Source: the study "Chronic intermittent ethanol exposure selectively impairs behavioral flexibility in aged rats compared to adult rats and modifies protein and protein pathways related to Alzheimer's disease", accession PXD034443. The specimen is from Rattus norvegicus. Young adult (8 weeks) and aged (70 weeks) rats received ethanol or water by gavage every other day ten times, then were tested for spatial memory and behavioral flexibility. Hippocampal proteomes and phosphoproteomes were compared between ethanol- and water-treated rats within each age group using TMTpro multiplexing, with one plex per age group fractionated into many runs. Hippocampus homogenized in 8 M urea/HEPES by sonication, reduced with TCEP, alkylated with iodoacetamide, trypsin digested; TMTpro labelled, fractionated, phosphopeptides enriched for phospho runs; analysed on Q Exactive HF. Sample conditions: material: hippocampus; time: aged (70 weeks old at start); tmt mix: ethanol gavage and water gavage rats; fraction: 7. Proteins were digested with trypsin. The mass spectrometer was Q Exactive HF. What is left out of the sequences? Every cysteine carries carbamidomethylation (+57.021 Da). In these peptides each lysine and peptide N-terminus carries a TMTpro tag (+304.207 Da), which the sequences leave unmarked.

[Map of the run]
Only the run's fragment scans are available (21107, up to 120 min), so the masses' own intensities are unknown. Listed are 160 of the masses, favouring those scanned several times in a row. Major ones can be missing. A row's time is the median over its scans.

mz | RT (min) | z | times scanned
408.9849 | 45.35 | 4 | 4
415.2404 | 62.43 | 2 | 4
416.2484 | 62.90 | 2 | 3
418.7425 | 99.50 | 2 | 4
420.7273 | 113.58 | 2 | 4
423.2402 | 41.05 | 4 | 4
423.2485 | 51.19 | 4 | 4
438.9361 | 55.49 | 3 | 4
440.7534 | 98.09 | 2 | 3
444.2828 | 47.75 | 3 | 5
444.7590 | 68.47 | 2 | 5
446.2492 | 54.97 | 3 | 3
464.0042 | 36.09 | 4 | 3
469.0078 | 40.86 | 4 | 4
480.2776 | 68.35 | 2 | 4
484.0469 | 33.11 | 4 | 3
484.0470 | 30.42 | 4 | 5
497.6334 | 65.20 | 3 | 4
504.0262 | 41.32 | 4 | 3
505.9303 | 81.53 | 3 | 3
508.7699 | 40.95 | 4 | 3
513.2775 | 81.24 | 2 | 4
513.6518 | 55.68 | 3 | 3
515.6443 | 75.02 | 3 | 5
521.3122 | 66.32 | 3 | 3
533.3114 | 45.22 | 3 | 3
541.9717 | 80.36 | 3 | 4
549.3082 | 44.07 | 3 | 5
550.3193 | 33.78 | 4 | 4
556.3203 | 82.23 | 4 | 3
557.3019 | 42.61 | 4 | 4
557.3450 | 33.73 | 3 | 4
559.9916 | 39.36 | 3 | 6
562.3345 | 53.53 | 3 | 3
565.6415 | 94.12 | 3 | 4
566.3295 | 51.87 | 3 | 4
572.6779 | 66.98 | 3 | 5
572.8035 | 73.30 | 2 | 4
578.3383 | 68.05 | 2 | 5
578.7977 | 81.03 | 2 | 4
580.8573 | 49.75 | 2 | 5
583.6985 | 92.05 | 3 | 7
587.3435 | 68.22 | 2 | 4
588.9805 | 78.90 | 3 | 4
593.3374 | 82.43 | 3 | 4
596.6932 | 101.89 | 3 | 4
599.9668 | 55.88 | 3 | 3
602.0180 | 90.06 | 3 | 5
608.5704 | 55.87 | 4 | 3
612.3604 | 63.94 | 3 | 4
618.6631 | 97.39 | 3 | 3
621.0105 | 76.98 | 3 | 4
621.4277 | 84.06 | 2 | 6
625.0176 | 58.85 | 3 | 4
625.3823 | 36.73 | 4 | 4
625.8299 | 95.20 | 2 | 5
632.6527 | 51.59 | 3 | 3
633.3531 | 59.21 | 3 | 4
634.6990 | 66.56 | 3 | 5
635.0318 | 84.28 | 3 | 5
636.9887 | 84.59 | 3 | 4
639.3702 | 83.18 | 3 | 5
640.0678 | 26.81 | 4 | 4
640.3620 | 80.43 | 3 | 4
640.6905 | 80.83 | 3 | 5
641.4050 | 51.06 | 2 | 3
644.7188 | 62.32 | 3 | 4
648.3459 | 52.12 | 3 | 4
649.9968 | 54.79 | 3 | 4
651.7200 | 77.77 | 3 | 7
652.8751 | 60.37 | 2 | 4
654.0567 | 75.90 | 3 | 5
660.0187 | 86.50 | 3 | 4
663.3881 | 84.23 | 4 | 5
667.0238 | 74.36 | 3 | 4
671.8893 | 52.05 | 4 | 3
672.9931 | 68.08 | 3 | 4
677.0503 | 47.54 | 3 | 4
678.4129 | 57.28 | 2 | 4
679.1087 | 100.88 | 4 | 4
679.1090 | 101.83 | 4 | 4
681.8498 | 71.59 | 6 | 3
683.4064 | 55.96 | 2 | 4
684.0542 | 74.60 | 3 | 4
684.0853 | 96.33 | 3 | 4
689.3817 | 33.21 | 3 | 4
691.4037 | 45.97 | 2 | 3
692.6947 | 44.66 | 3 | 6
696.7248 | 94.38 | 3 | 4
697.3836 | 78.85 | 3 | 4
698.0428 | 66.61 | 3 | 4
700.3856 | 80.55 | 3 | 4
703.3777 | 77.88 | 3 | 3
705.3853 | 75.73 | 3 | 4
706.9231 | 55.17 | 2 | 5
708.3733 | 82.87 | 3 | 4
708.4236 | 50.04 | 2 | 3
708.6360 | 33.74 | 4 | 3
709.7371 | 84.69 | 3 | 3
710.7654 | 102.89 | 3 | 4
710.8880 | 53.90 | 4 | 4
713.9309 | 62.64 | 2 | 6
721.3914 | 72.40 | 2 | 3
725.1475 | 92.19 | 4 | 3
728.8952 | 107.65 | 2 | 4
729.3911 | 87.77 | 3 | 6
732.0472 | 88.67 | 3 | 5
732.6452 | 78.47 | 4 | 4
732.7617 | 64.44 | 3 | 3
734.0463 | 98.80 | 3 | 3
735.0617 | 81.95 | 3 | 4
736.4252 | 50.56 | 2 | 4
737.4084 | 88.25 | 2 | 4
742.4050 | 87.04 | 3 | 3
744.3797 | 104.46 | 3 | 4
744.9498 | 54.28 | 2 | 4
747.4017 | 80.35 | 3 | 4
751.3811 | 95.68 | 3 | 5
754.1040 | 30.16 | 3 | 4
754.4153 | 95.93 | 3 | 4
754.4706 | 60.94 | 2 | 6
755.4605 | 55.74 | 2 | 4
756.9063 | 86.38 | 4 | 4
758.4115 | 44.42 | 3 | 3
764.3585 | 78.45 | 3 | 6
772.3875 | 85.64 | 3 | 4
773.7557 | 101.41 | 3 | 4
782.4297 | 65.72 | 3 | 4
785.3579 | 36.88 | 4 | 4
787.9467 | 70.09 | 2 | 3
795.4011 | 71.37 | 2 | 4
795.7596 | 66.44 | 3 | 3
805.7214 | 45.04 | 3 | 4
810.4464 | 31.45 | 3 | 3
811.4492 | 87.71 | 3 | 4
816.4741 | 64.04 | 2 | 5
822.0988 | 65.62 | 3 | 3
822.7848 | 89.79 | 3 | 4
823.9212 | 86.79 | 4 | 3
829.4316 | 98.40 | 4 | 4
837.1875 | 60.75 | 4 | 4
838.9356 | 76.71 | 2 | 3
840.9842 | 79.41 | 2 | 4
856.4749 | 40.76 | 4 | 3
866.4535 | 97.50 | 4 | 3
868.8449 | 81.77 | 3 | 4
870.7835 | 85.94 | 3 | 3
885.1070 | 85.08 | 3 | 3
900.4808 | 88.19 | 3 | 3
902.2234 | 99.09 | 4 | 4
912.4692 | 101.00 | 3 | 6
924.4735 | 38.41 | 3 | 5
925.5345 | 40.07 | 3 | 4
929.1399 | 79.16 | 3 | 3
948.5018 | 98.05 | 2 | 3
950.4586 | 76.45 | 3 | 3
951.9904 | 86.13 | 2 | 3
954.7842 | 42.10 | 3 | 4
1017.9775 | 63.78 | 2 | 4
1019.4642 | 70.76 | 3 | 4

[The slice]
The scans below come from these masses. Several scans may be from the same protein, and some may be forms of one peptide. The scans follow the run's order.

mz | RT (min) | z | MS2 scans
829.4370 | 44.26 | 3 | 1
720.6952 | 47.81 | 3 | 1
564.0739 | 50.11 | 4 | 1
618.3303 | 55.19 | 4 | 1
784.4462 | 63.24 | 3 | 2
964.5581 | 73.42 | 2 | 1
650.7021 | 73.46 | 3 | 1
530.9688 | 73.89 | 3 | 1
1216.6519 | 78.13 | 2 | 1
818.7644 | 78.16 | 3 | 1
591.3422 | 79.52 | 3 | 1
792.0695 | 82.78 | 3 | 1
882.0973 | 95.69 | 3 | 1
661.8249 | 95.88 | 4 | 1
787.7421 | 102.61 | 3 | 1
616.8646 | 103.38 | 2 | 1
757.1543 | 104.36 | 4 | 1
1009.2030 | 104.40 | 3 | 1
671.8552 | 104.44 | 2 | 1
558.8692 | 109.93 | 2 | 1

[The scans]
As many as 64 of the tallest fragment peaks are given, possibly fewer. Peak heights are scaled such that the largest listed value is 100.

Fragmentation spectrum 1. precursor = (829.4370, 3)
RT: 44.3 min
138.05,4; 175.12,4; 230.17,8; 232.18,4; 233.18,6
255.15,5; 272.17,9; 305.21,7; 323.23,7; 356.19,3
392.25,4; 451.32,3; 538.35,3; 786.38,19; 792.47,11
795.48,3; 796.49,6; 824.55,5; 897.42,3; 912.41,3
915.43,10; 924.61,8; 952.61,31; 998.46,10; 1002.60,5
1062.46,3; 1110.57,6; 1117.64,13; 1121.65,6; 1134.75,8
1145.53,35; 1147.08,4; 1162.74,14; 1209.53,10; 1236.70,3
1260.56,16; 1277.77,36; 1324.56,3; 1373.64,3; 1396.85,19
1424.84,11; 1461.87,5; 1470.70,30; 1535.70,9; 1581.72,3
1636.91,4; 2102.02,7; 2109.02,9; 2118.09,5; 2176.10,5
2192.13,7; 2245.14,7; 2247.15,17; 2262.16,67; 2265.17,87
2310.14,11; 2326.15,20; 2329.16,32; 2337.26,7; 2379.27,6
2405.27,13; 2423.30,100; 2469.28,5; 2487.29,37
Peaks accounted for:
175.12  y_1+ +R
272.17  y_2+ +P
786.38  y_7+
915.43  y_8+ +E
1062.46  y_9+ +M[Oxidation]
1209.53  y_10+ +F
1324.56  y_11+ +D
392.25  b_1+ +S
824.55  b_2+ +K
952.61  b_3+ +Q
1162.74  b_5+ +PL
1277.77  b_6+ +D
1424.84  b_7+ +F
255.15  y_2-NH3+
356.19  y_3-NH3+
897.42  y_8-H2O+
998.46  y_9-CH4SO+
1145.53  y_10-CH4SO+
1260.56  y_11-CH4SO+
1373.64  y_12-CH4SO+
1470.70  y_13-CH4SO+
1636.91  b_9-CH4SO+
924.61  a_3+
1134.75  a_5+
1396.85  a_7+
305.21  whole tag
Top candidate: SKQPLDFM[Oxidation]EGNQNTPR [0.99]

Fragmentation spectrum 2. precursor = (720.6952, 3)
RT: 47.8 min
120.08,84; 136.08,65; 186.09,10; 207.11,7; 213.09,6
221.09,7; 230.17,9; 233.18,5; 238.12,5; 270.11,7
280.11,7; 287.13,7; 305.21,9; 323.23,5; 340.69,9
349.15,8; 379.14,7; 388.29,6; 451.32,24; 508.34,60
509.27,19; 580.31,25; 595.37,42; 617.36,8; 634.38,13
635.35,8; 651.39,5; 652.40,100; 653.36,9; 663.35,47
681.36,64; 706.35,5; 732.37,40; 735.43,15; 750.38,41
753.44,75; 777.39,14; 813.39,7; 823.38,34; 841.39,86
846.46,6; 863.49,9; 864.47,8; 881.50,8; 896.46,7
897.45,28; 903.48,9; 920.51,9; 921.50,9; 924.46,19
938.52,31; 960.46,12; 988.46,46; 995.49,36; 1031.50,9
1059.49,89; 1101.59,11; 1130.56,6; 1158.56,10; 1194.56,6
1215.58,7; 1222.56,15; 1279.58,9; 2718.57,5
Peaks accounted for:
451.32  y_1+ +K
508.34  y_2+ +G
595.37  y_3+ +S
652.40  y_4+ +G
753.44  y_5+ +T
881.50  y_6+ +Q
938.52  y_7+ +G
1101.59  y_8+ +Y
509.27  b_2+ +GM[Oxidation]
580.31  b_3+ +A
681.36  b_4+ +T
841.39  b_5+ +C
988.46  b_6+ +F
1059.49  b_7+ +A
1222.56  b_8+ +Y
1279.58  b_9+ +G
634.38  y_4-H2O+
735.43  y_5-H2O+
863.49  y_6-H2O+
864.47  y_6-NH3+
920.51  y_7-H2O+
921.50  y_7-NH3+
617.36  b_4-CH4SO+
663.35  b_4-H2O+
777.39  b_5-CH4SO+
823.38  b_5-H2O+
924.46  b_6-CH4SO+
995.49  b_7-CH4SO+
1158.56  b_8-CH4SO+
1215.58  b_9-CH4SO+
653.36  a_4+
813.39  a_5+
960.46  a_6+
1031.50  a_7+
1194.56  a_8+
186.09  int(GQ)
221.09  int(YG)
287.13  int(GQT)
349.15  int(YGQ)
379.14  int(CFA)
120.08  imm. F
136.08  imm. Y
305.21  whole tag
Top candidate: GM[Oxidation]ATCFAYGQTGSGK [0.99]

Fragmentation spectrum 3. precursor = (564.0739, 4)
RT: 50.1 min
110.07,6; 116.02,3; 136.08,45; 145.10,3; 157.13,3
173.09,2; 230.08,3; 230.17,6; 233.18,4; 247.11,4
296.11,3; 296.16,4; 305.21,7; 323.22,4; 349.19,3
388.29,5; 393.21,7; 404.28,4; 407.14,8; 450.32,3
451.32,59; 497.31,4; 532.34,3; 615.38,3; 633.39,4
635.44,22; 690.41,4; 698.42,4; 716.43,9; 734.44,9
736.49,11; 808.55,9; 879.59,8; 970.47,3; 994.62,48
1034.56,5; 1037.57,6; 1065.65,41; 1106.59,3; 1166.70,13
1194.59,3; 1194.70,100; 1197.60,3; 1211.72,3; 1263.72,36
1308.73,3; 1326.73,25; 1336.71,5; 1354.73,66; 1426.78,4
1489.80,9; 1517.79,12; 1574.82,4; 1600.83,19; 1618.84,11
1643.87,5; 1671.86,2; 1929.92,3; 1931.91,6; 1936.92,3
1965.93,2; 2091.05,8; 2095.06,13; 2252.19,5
Peaks accounted for:
451.32  y_1+ +K
635.44  y_3+ +AL
736.49  y_4+ +T
808.55  b_2+ +AK
879.59  b_3+ +A
994.62  b_4+ +D
1065.65  b_5+ +A
1194.70  b_6+ +E
1354.73  b_7+ +C
1517.79  b_8+ +Y
1618.84  b_9+ +T
1336.71  b_7-H2O+
1600.83  b_9-H2O+
1671.86  b_10-H2O+
1166.70  a_6+
1326.73  a_7+
1489.80  a_8+
145.10  int(TA-CO)
173.09  int(TA)
690.41  int(KADA)
136.08  imm. Y
305.21  whole tag
Top candidate: AKADAECYTALK [0.99]

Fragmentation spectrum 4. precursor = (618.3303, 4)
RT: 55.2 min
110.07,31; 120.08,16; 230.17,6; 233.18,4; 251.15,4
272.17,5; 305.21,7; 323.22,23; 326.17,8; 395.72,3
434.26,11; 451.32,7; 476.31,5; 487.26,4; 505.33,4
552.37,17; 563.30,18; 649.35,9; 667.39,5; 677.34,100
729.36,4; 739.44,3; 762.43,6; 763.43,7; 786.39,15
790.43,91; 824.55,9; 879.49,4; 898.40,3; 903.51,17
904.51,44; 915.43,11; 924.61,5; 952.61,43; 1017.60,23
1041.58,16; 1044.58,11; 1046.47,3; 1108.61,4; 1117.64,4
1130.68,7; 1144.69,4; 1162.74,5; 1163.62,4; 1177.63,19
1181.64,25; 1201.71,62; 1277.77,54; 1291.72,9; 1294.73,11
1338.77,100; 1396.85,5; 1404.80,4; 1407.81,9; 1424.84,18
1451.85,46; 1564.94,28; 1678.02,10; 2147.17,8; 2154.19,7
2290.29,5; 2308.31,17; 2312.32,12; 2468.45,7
Against scan 1, this peptide measures about 16.00 Da lighter. Shared peaks include that scan's b_2+, b_3+, b_5+, b_6+, b_7+, y_2+, y_7+ and y_8+. Shifted by that mass: scan 1's y_9+ to 1046.47.
Peaks accounted for:
272.17  y_2+ +PR
487.26  y_4+ +NT
729.36  y_6+ +NQ
786.39  y_7+ +G
915.43  y_8+ +E
1046.47  y_9+ +M
824.55  b_2+ +SK
952.61  b_3+ +Q
1162.74  b_5+ +PL
1277.77  b_6+ +D
1424.84  b_7+ +F
898.40  y_8-NH3+
1407.81  b_7-NH3+
924.61  a_3+
1396.85  a_7+
120.08  imm. F
305.21  whole tag
Top candidate: SKQPLDFMEGNQNTPR [0.99]

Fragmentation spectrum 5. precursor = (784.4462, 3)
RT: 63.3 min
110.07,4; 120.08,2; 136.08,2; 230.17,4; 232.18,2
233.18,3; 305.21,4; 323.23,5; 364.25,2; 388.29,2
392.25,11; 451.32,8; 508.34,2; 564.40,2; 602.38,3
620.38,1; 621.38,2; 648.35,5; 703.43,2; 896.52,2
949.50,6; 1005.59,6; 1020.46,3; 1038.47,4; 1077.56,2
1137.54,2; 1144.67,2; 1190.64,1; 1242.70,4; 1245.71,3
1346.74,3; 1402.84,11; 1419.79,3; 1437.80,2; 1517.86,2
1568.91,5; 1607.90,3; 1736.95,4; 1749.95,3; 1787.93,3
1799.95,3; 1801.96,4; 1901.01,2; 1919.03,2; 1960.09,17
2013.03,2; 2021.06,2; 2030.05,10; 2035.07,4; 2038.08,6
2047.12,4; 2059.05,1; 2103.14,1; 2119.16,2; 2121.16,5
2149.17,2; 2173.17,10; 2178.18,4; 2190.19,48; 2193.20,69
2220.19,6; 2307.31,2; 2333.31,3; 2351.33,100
Peaks accounted for:
451.32  y_1+ +K
564.40  y_2+ +L
1005.59  y_6+
1402.84  y_9+ +QIR
1517.86  y_10+ +D
1749.95  y_12+ +TM
1960.09  y_14+ +PL
392.25  b_1+ +S
602.38  b_3+ +PL
703.43  b_4+ +T
949.50  b_6+ +MD
1077.56  b_7+ +Q
1190.64  b_8+ +I
1346.74  b_9+ +R
1787.93  b_13+
1901.01  b_14+ +L
1144.67  y_7-NH3+
364.25  a_1+
2351.33  p+
305.21  whole tag
Top candidate: SPLTMDQIRPNTELK [0.99]

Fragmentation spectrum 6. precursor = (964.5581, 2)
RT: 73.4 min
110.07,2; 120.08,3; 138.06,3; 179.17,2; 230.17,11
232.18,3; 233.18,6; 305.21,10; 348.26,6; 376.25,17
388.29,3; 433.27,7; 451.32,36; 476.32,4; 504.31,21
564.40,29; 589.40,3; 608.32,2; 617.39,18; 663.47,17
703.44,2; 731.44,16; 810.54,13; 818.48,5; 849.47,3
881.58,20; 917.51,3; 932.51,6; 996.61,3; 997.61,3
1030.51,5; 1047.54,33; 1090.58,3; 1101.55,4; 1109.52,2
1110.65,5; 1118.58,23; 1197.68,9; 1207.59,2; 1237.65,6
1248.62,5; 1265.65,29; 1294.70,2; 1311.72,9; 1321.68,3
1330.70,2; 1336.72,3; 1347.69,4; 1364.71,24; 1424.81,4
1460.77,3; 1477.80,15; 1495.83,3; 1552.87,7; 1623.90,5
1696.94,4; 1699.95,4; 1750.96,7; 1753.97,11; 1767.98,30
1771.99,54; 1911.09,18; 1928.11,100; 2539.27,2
Peaks accounted for:
451.32  y_1+ +K
564.40  y_2+ +L
663.47  y_3+ +V
810.54  y_4+ +F
881.58  y_5+ +A
996.61  y_6+ +D
1110.65  y_7+ +N
1197.68  y_8+ +S
1311.72  y_9+ +N
1424.81  y_10+ +L
1552.87  y_12+ +GA
376.25  b_1+ +A
433.27  b_2+ +G
504.31  b_3+ +A
617.39  b_4+ +L
731.44  b_5+ +N
818.48  b_6+ +S
932.51  b_7+ +N
1047.54  b_8+ +D
1118.58  b_9+ +A
1265.65  b_10+ +F
1364.71  b_11+ +V
1477.80  b_12+ +L
1294.70  y_9-NH3+
1030.51  b_8-NH3+
1101.55  b_9-NH3+
1248.62  b_10-NH3+
1347.69  b_11-NH3+
1460.77  b_12-NH3+
348.26  a_1+
476.32  a_3+
589.40  a_4+
703.44  a_5+
1090.58  a_9+
1237.65  a_10+
1336.72  a_11+
1928.11  p+
120.08  imm. F
305.21  whole tag
997.61  y_6+ M+1
Top candidate: AGALNSNDAFVLK [0.99]

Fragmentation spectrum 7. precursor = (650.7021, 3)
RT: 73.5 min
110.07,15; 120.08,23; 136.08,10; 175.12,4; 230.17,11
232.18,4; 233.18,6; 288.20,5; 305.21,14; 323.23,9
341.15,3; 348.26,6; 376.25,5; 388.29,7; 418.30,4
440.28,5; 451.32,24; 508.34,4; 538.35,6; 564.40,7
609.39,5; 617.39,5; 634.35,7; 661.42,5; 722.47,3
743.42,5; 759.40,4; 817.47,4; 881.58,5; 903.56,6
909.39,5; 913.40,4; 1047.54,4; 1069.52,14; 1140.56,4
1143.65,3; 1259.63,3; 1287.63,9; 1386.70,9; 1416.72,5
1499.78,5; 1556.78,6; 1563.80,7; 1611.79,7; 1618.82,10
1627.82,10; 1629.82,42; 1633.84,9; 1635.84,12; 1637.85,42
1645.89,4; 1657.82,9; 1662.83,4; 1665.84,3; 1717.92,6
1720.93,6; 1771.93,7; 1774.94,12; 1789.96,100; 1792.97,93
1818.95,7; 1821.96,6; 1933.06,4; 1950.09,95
Peaks accounted for:
451.32  y_1+ +K
564.40  y_2+ +L
881.58  y_5+ +AFV
376.25  b_1+ +A
617.39  b_4+ +GAL
1069.52  b_8+
1140.56  b_9+ +A
1287.63  b_10+ +F
1386.70  b_11+ +V
1499.78  b_12+ +L
348.26  a_1+
1259.63  a_10+
1950.09  p+
120.08  imm. F
305.21  whole tag
Top candidate: AGALNSNDAFVLK plus a sodium ion in place of a proton (+21.982 Da), site not determined [0.40]

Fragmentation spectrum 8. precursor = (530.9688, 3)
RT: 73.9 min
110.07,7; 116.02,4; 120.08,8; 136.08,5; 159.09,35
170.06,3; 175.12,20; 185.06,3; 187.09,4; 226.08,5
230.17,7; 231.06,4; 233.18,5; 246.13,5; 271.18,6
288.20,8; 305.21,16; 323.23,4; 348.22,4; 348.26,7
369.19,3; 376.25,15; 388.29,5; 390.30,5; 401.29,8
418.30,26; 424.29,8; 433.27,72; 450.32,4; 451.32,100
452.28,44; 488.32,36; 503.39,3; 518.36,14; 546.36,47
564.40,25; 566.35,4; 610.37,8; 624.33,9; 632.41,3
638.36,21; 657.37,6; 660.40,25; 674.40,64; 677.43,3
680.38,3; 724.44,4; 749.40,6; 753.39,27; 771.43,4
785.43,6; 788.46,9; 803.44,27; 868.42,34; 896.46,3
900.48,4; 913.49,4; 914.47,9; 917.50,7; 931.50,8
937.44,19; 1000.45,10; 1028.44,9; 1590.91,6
Peaks accounted for:
175.12  y_1+ +R
288.20  y_2+ +I
401.29  y_3+ +L
488.32  y_4+ +S
674.40  y_5+ +W
803.44  y_6+ +E
931.50  y_7+ +Q
376.25  b_1+ +A
433.27  b_2+ +G
546.36  b_3+ +L
660.40  b_4+ +N
788.46  b_5+ +Q
917.50  b_6+ +E
271.18  y_2-NH3+
657.37  y_5-NH3+
785.43  y_6-H2O+
913.49  y_7-H2O+
914.47  y_7-NH3+
771.43  b_5-NH3+
900.48  b_6-NH3+
348.26  a_1+
518.36  a_3+
632.41  a_4+
159.09  imm. W
305.21  whole tag
Top candidate: AGLNQEWSLIR [0.99]

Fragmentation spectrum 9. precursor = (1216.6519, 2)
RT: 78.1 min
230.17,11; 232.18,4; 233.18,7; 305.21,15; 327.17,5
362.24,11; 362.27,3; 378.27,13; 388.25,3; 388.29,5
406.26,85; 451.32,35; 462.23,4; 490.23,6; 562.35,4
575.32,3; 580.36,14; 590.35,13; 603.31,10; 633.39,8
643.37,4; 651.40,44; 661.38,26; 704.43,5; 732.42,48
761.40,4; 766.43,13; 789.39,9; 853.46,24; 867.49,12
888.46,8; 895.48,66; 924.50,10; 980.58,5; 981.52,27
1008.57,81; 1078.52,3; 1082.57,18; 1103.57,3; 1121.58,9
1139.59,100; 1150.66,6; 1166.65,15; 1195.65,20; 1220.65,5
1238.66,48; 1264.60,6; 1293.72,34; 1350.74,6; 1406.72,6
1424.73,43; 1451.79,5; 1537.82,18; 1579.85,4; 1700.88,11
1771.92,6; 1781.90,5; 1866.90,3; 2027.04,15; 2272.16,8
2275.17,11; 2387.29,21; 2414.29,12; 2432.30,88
Peaks accounted for:
451.32  y_1+ +K
580.36  y_2+ +E
651.40  y_3+ +A
766.43  y_4+ +D
853.46  y_5+ +S
924.50  y_6+ +A
981.52  y_7+ +G
1082.57  y_8+ +T
1139.59  y_9+ +G
1238.66  y_10+ +V
1424.73  y_11+ +W
1537.82  y_12+ +L
1700.88  y_13+ +Y
1771.92  y_14+ +A
2027.04  y_17+ +PSA
406.26  b_1+ +T
590.35  b_3+ +PS
661.38  b_4+ +A
732.42  b_5+ +A
895.48  b_6+ +Y
1008.57  b_7+ +L
1293.72  b_9+ +WV
1350.74  b_10+ +G
1451.79  b_11+ +T
1579.85  b_13+ +GA
1781.90  b_15+ +SD
633.39  y_3-H2O+
1121.58  y_9-H2O+
1220.65  y_10-H2O+
1406.72  y_11-H2O+
643.37  b_4-H2O+
378.27  a_1+
562.35  a_3+
704.43  a_5+
867.49  a_6+
980.58  a_7+
2432.30  p+
327.17  int(PSAA)
490.23  int(PSAAY)
603.31  int(PSAAYL)
305.21  whole tag
Top candidate: TPSAAYLWVGTGASDAEK [0.99]

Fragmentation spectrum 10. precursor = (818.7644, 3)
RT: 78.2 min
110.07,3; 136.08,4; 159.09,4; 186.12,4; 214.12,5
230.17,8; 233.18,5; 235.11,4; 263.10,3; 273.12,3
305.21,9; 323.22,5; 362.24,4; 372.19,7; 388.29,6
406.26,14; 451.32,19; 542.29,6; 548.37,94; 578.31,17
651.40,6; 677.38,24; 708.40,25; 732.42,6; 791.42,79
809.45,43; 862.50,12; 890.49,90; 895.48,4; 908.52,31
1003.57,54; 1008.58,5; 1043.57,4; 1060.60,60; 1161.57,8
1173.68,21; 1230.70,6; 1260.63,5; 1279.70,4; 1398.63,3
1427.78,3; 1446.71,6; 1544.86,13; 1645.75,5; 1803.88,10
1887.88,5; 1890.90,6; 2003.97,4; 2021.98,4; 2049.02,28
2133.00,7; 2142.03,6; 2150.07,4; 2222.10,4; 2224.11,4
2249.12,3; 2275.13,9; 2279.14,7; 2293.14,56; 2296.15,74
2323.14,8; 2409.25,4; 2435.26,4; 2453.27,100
Peaks accounted for:
451.32  y_1+ +K
651.40  y_3+ +AE
1161.57  y_9+
1260.63  y_10+ +V
1446.71  y_11+ +W
2049.02  y_17+
406.26  b_1+ +T
732.42  b_5+
895.48  b_6+ +Y
1008.58  b_7+ +L
1803.88  b_15+
2003.97  b_17+ +AE
136.08  imm. Y
159.09  imm. W
305.21  whole tag
Top candidate: TPSAAYLWVGTGASDAEK and a sodium ion in place of a proton (+21.982 Da), position not fixed by the fragments [0.40]

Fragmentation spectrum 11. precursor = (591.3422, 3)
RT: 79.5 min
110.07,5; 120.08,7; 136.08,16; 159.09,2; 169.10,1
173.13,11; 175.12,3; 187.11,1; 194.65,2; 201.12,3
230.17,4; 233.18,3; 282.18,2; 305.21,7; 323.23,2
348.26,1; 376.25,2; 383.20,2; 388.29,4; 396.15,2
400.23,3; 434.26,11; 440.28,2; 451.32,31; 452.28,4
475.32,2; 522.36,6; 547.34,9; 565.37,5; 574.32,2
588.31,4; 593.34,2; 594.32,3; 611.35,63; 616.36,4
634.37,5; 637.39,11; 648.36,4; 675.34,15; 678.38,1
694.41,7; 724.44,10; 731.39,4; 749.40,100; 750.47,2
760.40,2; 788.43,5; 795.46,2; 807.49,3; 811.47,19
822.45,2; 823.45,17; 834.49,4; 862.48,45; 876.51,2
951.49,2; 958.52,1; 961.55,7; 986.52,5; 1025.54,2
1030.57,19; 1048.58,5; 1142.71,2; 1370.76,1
Peaks accounted for:
451.32  y_1+ +K
611.35  y_2+ +C
724.44  y_3+ +I
811.47  y_4+ +S
434.26  b_1+ +E
547.34  b_2+ +L
634.37  b_3+ +S
749.40  b_4+ +D
862.48  b_5+ +L
961.55  b_6+ +V
1048.58  b_7+ +S
593.34  y_2-H2O+
594.32  y_2-NH3+
616.36  b_3-H2O+
731.39  b_4-H2O+
1030.57  b_7-H2O+
834.49  a_5+
169.10  int(VS-H2O)
173.13  int(LS-CO)
187.11  int(VS)
201.12  int(LS)
305.21  whole tag
Top candidate: ELSDLVSICK [0.99]

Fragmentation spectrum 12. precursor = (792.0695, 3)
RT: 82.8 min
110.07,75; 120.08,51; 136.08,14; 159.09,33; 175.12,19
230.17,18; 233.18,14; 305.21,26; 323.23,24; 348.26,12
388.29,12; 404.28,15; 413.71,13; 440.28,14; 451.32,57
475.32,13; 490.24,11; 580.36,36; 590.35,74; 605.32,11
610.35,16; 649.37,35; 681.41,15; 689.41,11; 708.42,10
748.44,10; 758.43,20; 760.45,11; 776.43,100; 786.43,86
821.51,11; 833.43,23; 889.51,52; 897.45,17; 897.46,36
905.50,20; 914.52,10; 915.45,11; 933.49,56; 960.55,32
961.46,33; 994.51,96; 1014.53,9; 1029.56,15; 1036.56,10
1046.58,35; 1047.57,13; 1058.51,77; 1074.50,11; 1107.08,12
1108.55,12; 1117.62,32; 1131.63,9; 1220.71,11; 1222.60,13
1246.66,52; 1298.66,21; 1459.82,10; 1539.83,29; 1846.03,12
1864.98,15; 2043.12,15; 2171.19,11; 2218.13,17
Peaks accounted for:
175.12  y_1+ +R
490.24  y_3+ +WE
961.46  y_7+
1058.51  y_8+ +P
404.28  b_1+ +V
475.32  b_2+ +A
590.35  b_3+ +D
776.43  b_4+ +W
889.51  b_5+ +L
960.55  b_6+ +A
897.46  y_7-CH4SO+
994.51  y_8-CH4SO+
1108.55  y_9-CH4SO+
1222.60  y_10-CH4SO+
748.44  a_4+
159.09  imm. W
305.21  whole tag
Top candidate: VADWLAQNNPPQM[Oxidation]VWER [0.99]

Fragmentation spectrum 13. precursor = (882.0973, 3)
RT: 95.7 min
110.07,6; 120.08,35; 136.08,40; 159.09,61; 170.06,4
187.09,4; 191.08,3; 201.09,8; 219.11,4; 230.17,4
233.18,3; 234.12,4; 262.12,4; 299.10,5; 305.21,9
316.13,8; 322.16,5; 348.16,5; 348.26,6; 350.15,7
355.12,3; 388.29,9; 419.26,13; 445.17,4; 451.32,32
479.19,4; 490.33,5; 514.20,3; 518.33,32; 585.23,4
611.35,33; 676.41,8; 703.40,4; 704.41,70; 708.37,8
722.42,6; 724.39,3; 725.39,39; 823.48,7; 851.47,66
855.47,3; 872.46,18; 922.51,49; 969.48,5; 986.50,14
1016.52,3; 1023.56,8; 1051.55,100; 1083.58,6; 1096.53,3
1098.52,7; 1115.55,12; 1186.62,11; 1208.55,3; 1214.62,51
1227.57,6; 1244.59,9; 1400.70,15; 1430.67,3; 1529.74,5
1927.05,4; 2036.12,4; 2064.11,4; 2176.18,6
Peaks accounted for:
451.32  y_1+ +K
611.35  y_2+ +C
725.39  y_3+ +N
872.46  y_4+ +F
986.50  y_5+ +N
1115.55  y_6+ +E
1244.59  y_7+ +E
1430.67  y_8+ +W
419.26  b_1+ +N
518.33  b_2+ +V
704.41  b_3+ +W
851.47  b_4+ +F
922.51  b_5+ +A
1051.55  b_6+ +E
1214.62  b_7+ +Y
1400.70  b_8+ +W
1529.74  b_9+ +E
708.37  y_3-NH3+
969.48  y_5-NH3+
1098.52  y_6-NH3+
1227.57  y_7-NH3+
490.33  a_2+
676.41  a_3+
823.48  a_4+
1023.56  a_6+
1186.62  a_7+
201.09  int(AE)
219.11  int(FA)
234.12  int(NF-CO)
262.12  int(NF)
316.13  int(WE)
322.16  int(YW-CO)
348.16  int(FAE)
350.15  int(YW)
445.17  int(WEE)
479.19  int(EYW)
120.08  imm. F
136.08  imm. Y
159.09  imm. W
305.21  whole tag
Top candidate: NVWFAEYWEENFNCK [0.99]

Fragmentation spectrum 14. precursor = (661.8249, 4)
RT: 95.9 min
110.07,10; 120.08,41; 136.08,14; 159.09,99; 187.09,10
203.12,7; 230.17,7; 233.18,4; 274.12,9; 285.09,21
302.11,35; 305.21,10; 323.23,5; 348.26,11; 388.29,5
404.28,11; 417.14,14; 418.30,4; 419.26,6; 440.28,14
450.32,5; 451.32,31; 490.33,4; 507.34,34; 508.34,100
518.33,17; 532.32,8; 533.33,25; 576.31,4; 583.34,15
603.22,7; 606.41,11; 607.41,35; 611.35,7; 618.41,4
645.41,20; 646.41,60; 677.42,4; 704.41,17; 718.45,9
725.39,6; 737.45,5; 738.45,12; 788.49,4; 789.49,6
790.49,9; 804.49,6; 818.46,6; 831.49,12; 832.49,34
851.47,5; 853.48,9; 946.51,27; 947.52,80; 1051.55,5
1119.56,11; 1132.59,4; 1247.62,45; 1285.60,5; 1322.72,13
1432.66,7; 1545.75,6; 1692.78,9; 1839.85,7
Same neutral mass as scan 13, in a different charge state and at about the same time. Recurring here: that scan's b_1+, b_2+, b_3+, b_4+, b_6+, y_1+, y_2+ and y_3+.
Peaks accounted for:
451.32  y_1+ +K
611.35  y_2+ +C
725.39  y_3+ +N
419.26  b_1+ +N
518.33  b_2+ +V
704.41  b_3+ +W
851.47  b_4+ +F
1051.55  b_6+ +AE
490.33  a_2+
120.08  imm. F
136.08  imm. Y
159.09  imm. W
305.21  whole tag
Top candidate: NVWFAEYWEENFNCK [0.99]

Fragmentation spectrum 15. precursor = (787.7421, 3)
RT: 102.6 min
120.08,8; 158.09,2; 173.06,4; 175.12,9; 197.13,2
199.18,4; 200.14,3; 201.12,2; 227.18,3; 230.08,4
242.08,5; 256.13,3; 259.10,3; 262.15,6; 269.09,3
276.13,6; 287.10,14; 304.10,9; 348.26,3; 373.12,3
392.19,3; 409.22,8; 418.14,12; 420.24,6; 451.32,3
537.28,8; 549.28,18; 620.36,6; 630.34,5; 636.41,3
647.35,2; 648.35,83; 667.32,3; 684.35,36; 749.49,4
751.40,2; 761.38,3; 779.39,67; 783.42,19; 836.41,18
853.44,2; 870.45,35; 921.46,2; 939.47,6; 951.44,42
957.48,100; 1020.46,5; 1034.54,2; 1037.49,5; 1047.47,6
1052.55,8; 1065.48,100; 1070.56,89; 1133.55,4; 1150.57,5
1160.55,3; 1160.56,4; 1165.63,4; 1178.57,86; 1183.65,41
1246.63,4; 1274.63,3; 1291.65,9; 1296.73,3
Peaks accounted for:
175.12  y_1+ +R
262.15  y_2+ +S
409.22  y_3+ +F
537.28  y_4+ +Q
684.35  y_5+ +F
783.42  y_6+ +V
870.45  y_7+ +S
957.48  y_8+ +S
1070.56  y_9+ +L
1183.65  y_10+ +L
1296.73  y_11+ +L
420.24  b_1+ +D
549.28  b_2+ +E
648.35  b_3+ +V
779.39  b_4+ +M
836.41  b_5+ +G
951.44  b_6+ +D
1065.48  b_7+ +N
1178.57  b_8+ +L
1291.65  b_9+ +L
158.09  y_1-NH3+
392.19  y_3-NH3+
667.32  y_5-NH3+
939.47  y_8-H2O+
1052.55  y_9-H2O+
1165.63  y_10-H2O+
630.34  b_3-H2O+
761.38  b_4-H2O+
1047.47  b_7-H2O+
1160.56  b_8-H2O+
1274.63  b_9-NH3+
620.36  a_3+
751.40  a_4+
1037.49  a_7+
1150.57  a_8+
173.06  int(GD)
199.18  int(LL-CO)
201.12  int(LS)
227.18  int(LL)
230.08  int(DN)
276.13  int(FQ)
287.10  int(GDN)
304.10  int(MGD)
418.14  int(MGDN)
120.08  imm. F
Top candidate: DEVMGDNLLLSSVFQFSR [0.99]

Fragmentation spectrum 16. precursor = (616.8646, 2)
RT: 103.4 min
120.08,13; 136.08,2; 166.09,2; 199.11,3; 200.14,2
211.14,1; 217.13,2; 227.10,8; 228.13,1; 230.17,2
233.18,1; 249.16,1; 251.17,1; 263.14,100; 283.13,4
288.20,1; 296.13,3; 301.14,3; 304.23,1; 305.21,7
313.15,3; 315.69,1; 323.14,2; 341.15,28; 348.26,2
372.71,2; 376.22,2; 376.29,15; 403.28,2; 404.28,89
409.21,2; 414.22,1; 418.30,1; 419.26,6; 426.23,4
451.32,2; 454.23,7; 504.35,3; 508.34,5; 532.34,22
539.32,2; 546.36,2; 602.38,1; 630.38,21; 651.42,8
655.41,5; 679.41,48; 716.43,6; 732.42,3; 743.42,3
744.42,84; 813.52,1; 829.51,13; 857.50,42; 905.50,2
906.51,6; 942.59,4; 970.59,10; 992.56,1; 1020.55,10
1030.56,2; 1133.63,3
Peaks accounted for:
166.09  y_1+ +F
263.14  y_2+ +P
376.22  y_3+ +L
404.28  b_1+ +V
630.38  b_3+ +PE
744.42  b_4+ +N
857.50  b_5+ +L
970.59  b_6+ +L
376.29  a_1+
602.38  a_3+
716.43  a_4+
829.51  a_5+
942.59  a_6+
199.11  int(PE-CO)
200.14  int(NL-CO)
211.14  int(LP)
227.10  int(PE)
228.13  int(NL)
323.14  int(PEN-H2O)
341.15  int(PEN)
454.23  int(PENL)
120.08  imm. F
305.21  whole tag
Top candidate: VPENLLPF [0.99]

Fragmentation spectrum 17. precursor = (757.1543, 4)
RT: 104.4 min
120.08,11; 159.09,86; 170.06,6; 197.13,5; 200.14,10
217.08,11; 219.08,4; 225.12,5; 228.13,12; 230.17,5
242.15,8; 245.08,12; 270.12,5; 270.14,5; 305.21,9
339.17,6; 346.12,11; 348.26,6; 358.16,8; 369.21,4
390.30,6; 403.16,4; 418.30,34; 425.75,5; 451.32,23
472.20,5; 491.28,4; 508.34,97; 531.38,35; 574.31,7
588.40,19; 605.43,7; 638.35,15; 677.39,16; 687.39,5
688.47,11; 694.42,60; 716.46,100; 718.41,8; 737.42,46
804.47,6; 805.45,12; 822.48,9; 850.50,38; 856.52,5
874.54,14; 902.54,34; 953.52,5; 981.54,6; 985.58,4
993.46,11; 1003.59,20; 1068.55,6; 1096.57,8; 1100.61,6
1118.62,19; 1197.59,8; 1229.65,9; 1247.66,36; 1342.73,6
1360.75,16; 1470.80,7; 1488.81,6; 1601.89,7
Peaks accounted for:
451.32  y_1+ +K
508.34  y_2+ +G
694.42  y_3+ +W
822.48  y_4+ +Q
953.52  y_5+ +M
1068.55  y_6+ +D
1197.59  y_7+ +E
418.30  b_1+ +L
531.38  b_2+ +I
588.40  b_3+ +G
716.46  b_4+ +Q
902.54  b_5+ +W
1003.59  b_6+ +T
1118.62  b_7+ +D
1247.66  b_8+ +E
1360.75  b_9+ +L
1488.81  b_10+ +Q
1601.89  b_11+ +L
677.39  y_3-NH3+
804.47  y_4-H2O+
805.45  y_4-NH3+
985.58  b_6-H2O+
1100.61  b_7-H2O+
1229.65  b_8-H2O+
1342.73  b_9-H2O+
1470.80  b_10-H2O+
390.30  a_1+
688.47  a_4+
874.54  a_5+
200.14  int(LN-CO)
217.08  int(TD)
228.13  int(LN)
242.15  int(LQ)
245.08  int(DE)
346.12  int(TDE)
358.16  int(DEL)
403.16  int(WTD)
472.20  int(NIED)
159.09  imm. W
305.21  whole tag
Top candidate: LIGQWTDELQLNIEDMQWGK [0.99]
Further peaks fit a co-eluting peptide: GINECDIETFVLGVWGR [z=3] - y_5+ 574.31, y_6+ 687.39, b_4+ 718.41, b_6+ 993.46

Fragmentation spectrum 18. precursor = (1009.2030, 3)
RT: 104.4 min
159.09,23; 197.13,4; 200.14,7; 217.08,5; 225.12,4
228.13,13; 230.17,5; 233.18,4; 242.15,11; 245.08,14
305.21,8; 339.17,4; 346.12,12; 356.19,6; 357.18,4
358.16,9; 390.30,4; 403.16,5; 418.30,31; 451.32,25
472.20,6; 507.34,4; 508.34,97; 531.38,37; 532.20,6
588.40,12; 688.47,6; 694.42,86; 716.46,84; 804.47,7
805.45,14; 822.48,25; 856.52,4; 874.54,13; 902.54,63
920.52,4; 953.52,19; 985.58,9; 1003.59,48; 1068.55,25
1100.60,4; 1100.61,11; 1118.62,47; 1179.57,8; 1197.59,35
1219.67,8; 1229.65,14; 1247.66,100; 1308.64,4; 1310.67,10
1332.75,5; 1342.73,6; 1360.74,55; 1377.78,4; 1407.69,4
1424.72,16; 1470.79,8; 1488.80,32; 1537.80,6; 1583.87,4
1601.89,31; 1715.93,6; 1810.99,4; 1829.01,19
Same neutral mass as scan 17, at another charge and at about the same time. The peaks in common include scan 17's b_11+, y_1+, y_2+, y_3+, y_4+, y_5+, y_6+ and y_7+.
Peaks accounted for:
451.32  y_1+ +K
508.34  y_2+ +G
694.42  y_3+ +W
822.48  y_4+ +Q
953.52  y_5+ +M
1068.55  y_6+ +D
1197.59  y_7+ +E
1310.67  y_8+ +I
1424.72  y_9+ +N
1537.80  y_10+ +L
418.30  b_1+ +L
531.38  b_2+ +I
588.40  b_3+ +G
716.46  b_4+ +Q
902.54  b_5+ +W
1003.59  b_6+ +T
1118.62  b_7+ +D
1247.66  b_8+ +E
1360.74  b_9+ +L
1488.80  b_10+ +Q
1601.89  b_11+ +L
1715.93  b_12+ +N
1829.01  b_13+ +I
804.47  y_4-H2O+
805.45  y_4-NH3+
1179.57  y_7-H2O+
1407.69  y_9-NH3+
985.58  b_6-H2O+
1100.61  b_7-H2O+
1229.65  b_8-H2O+
1342.73  b_9-H2O+
1470.79  b_10-H2O+
1583.87  b_11-H2O+
1810.99  b_13-H2O+
390.30  a_1+
688.47  a_4+
874.54  a_5+
1219.67  a_8+
1332.75  a_9+
200.14  int(LN-CO)
217.08  int(TD)
228.13  int(LN)
242.15  int(LQ)
245.08  int(DE)
339.17  int(NIE-H2O)
346.12  int(TDE)
356.19  int(QLN)
357.18  int(NIE)
358.16  int(DEL)
403.16  int(WTD)
472.20  int(NIED)
532.20  int(WTDE)
159.09  imm. W
305.21  whole tag
Top candidate: LIGQWTDELQLNIEDMQWGK [0.99]

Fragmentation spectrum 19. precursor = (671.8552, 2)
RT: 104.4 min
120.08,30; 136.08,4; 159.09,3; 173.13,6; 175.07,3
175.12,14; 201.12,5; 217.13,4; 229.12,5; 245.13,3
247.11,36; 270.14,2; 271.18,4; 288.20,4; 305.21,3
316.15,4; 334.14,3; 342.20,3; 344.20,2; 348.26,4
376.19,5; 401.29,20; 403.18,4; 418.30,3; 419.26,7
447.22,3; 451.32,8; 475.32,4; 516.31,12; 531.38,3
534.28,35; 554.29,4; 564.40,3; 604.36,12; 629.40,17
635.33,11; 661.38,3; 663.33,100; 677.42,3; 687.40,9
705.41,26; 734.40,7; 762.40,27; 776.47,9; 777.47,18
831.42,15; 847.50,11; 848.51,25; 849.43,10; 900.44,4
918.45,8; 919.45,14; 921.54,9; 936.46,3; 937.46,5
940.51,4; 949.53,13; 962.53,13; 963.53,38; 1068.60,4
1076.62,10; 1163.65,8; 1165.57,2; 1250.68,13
Peaks accounted for:
247.11  y_2+ +PM
475.32  b_2+ +GL
604.36  b_3+ +E
705.41  b_4+ +T
949.53  b_6+ +PF
687.40  b_4-H2O+
677.42  a_4+
921.54  a_6+
120.08  imm. F
305.21  whole tag
Top candidate: GLETPFFPM [0.98]

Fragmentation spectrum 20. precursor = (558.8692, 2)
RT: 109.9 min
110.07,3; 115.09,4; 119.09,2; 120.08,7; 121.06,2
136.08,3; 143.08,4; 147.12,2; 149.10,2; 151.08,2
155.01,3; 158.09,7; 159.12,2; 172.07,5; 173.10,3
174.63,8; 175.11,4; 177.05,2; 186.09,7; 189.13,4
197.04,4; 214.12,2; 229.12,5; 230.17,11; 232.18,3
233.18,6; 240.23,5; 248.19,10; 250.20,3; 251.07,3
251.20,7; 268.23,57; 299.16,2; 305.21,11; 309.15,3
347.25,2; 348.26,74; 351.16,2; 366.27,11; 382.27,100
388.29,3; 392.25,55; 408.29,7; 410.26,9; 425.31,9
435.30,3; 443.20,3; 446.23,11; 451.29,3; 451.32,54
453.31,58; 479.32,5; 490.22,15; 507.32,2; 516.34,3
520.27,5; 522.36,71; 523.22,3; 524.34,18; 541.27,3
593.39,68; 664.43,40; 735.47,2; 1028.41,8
Peaks accounted for: no ion series assigned
Top candidate: unknown

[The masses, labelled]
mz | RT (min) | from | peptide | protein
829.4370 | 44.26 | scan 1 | SKQPLDFM[Oxidation]EGNQNTPR | Plcl1
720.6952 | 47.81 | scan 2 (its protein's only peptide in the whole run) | GM[Oxidation]ATCFAYGQTGSGK | Kif2a (or a close relative) (rests on one peptide)
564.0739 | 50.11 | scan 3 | AKADAECYTALK | Erlin2
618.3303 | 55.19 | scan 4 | SKQPLDFMEGNQNTPR | Plcl1
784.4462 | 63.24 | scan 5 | SPLTMDQIRPNTELK | Ube4a
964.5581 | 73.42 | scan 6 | AGALNSNDAFVLK | Gsn
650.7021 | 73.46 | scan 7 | AGALNSNDAFVLK plus a sodium ion in place of a proton (+21.982 Da), site not determined (only a guess) | Gsn, if the peptide is right
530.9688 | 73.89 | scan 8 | AGLNQEWSLIR | Phka2
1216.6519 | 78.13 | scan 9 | TPSAAYLWVGTGASDAEK | Gsn
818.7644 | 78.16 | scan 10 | TPSAAYLWVGTGASDAEK plus a sodium ion in place of a proton (+21.982 Da), site not determined (only a guess) | Gsn, if the peptide is right
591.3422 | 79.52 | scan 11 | ELSDLVSICK | Plcl1
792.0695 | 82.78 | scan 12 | VADWLAQNNPPQM[Oxidation]VWER | Cep170
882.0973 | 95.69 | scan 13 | NVWFAEYWEENFNCK | Grm7
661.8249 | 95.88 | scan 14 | NVWFAEYWEENFNCK | Grm7
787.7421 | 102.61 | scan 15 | DEVMGDNLLLSSVFQFSR | Cep170
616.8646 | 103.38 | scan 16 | VPENLLPF | Ube4a
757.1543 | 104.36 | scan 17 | LIGQWTDELQLNIEDMQWGK | Grm7
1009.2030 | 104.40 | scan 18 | LIGQWTDELQLNIEDMQWGK | Grm7
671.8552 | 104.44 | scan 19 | GLETPFFPM | Phka2
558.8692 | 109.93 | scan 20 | unknown | -

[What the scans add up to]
- Scans 1, 4 and 11: 2 peptides of Inactive phospholipase C-like protein 1 (Plcl1, Q62688). These scans cover residues 226-241 and 585-594 of its 1096 residues.
- Scans 5 and 16: 2 peptides of Ubiquitin conjugation factor E4 A (Ube4a, Q6P7A2). These scans cover residues 191-198 and 1034-1048 of its 1066 residues.
- Scans 6 and 9: 2 peptides of Gelsolin (Gsn, Q68FP1). These scans cover residues 583-613 of its 780 residues. Scans 7 and 10 may belong here too.
- Scans 8 and 19: 2 peptides of Phosphorylase b kinase regulatory subunit (Phka2, A0A8I6A710). These scans cover residues 708-716 and 814-824 of its 1234 residues.
- Scans 12 and 15: 2 peptides of Centrosomal protein 170 (Cep170, A0A0G2K315). These scans cover residues 332-348 and 1471-1488 of its 1650 residues.
- Scans 13, 14, 17 and 18: 2 peptides of Metabotropic glutamate receptor 7 (Grm7, P35400). These scans cover residues 361-375 and 494-513 of its 915 residues.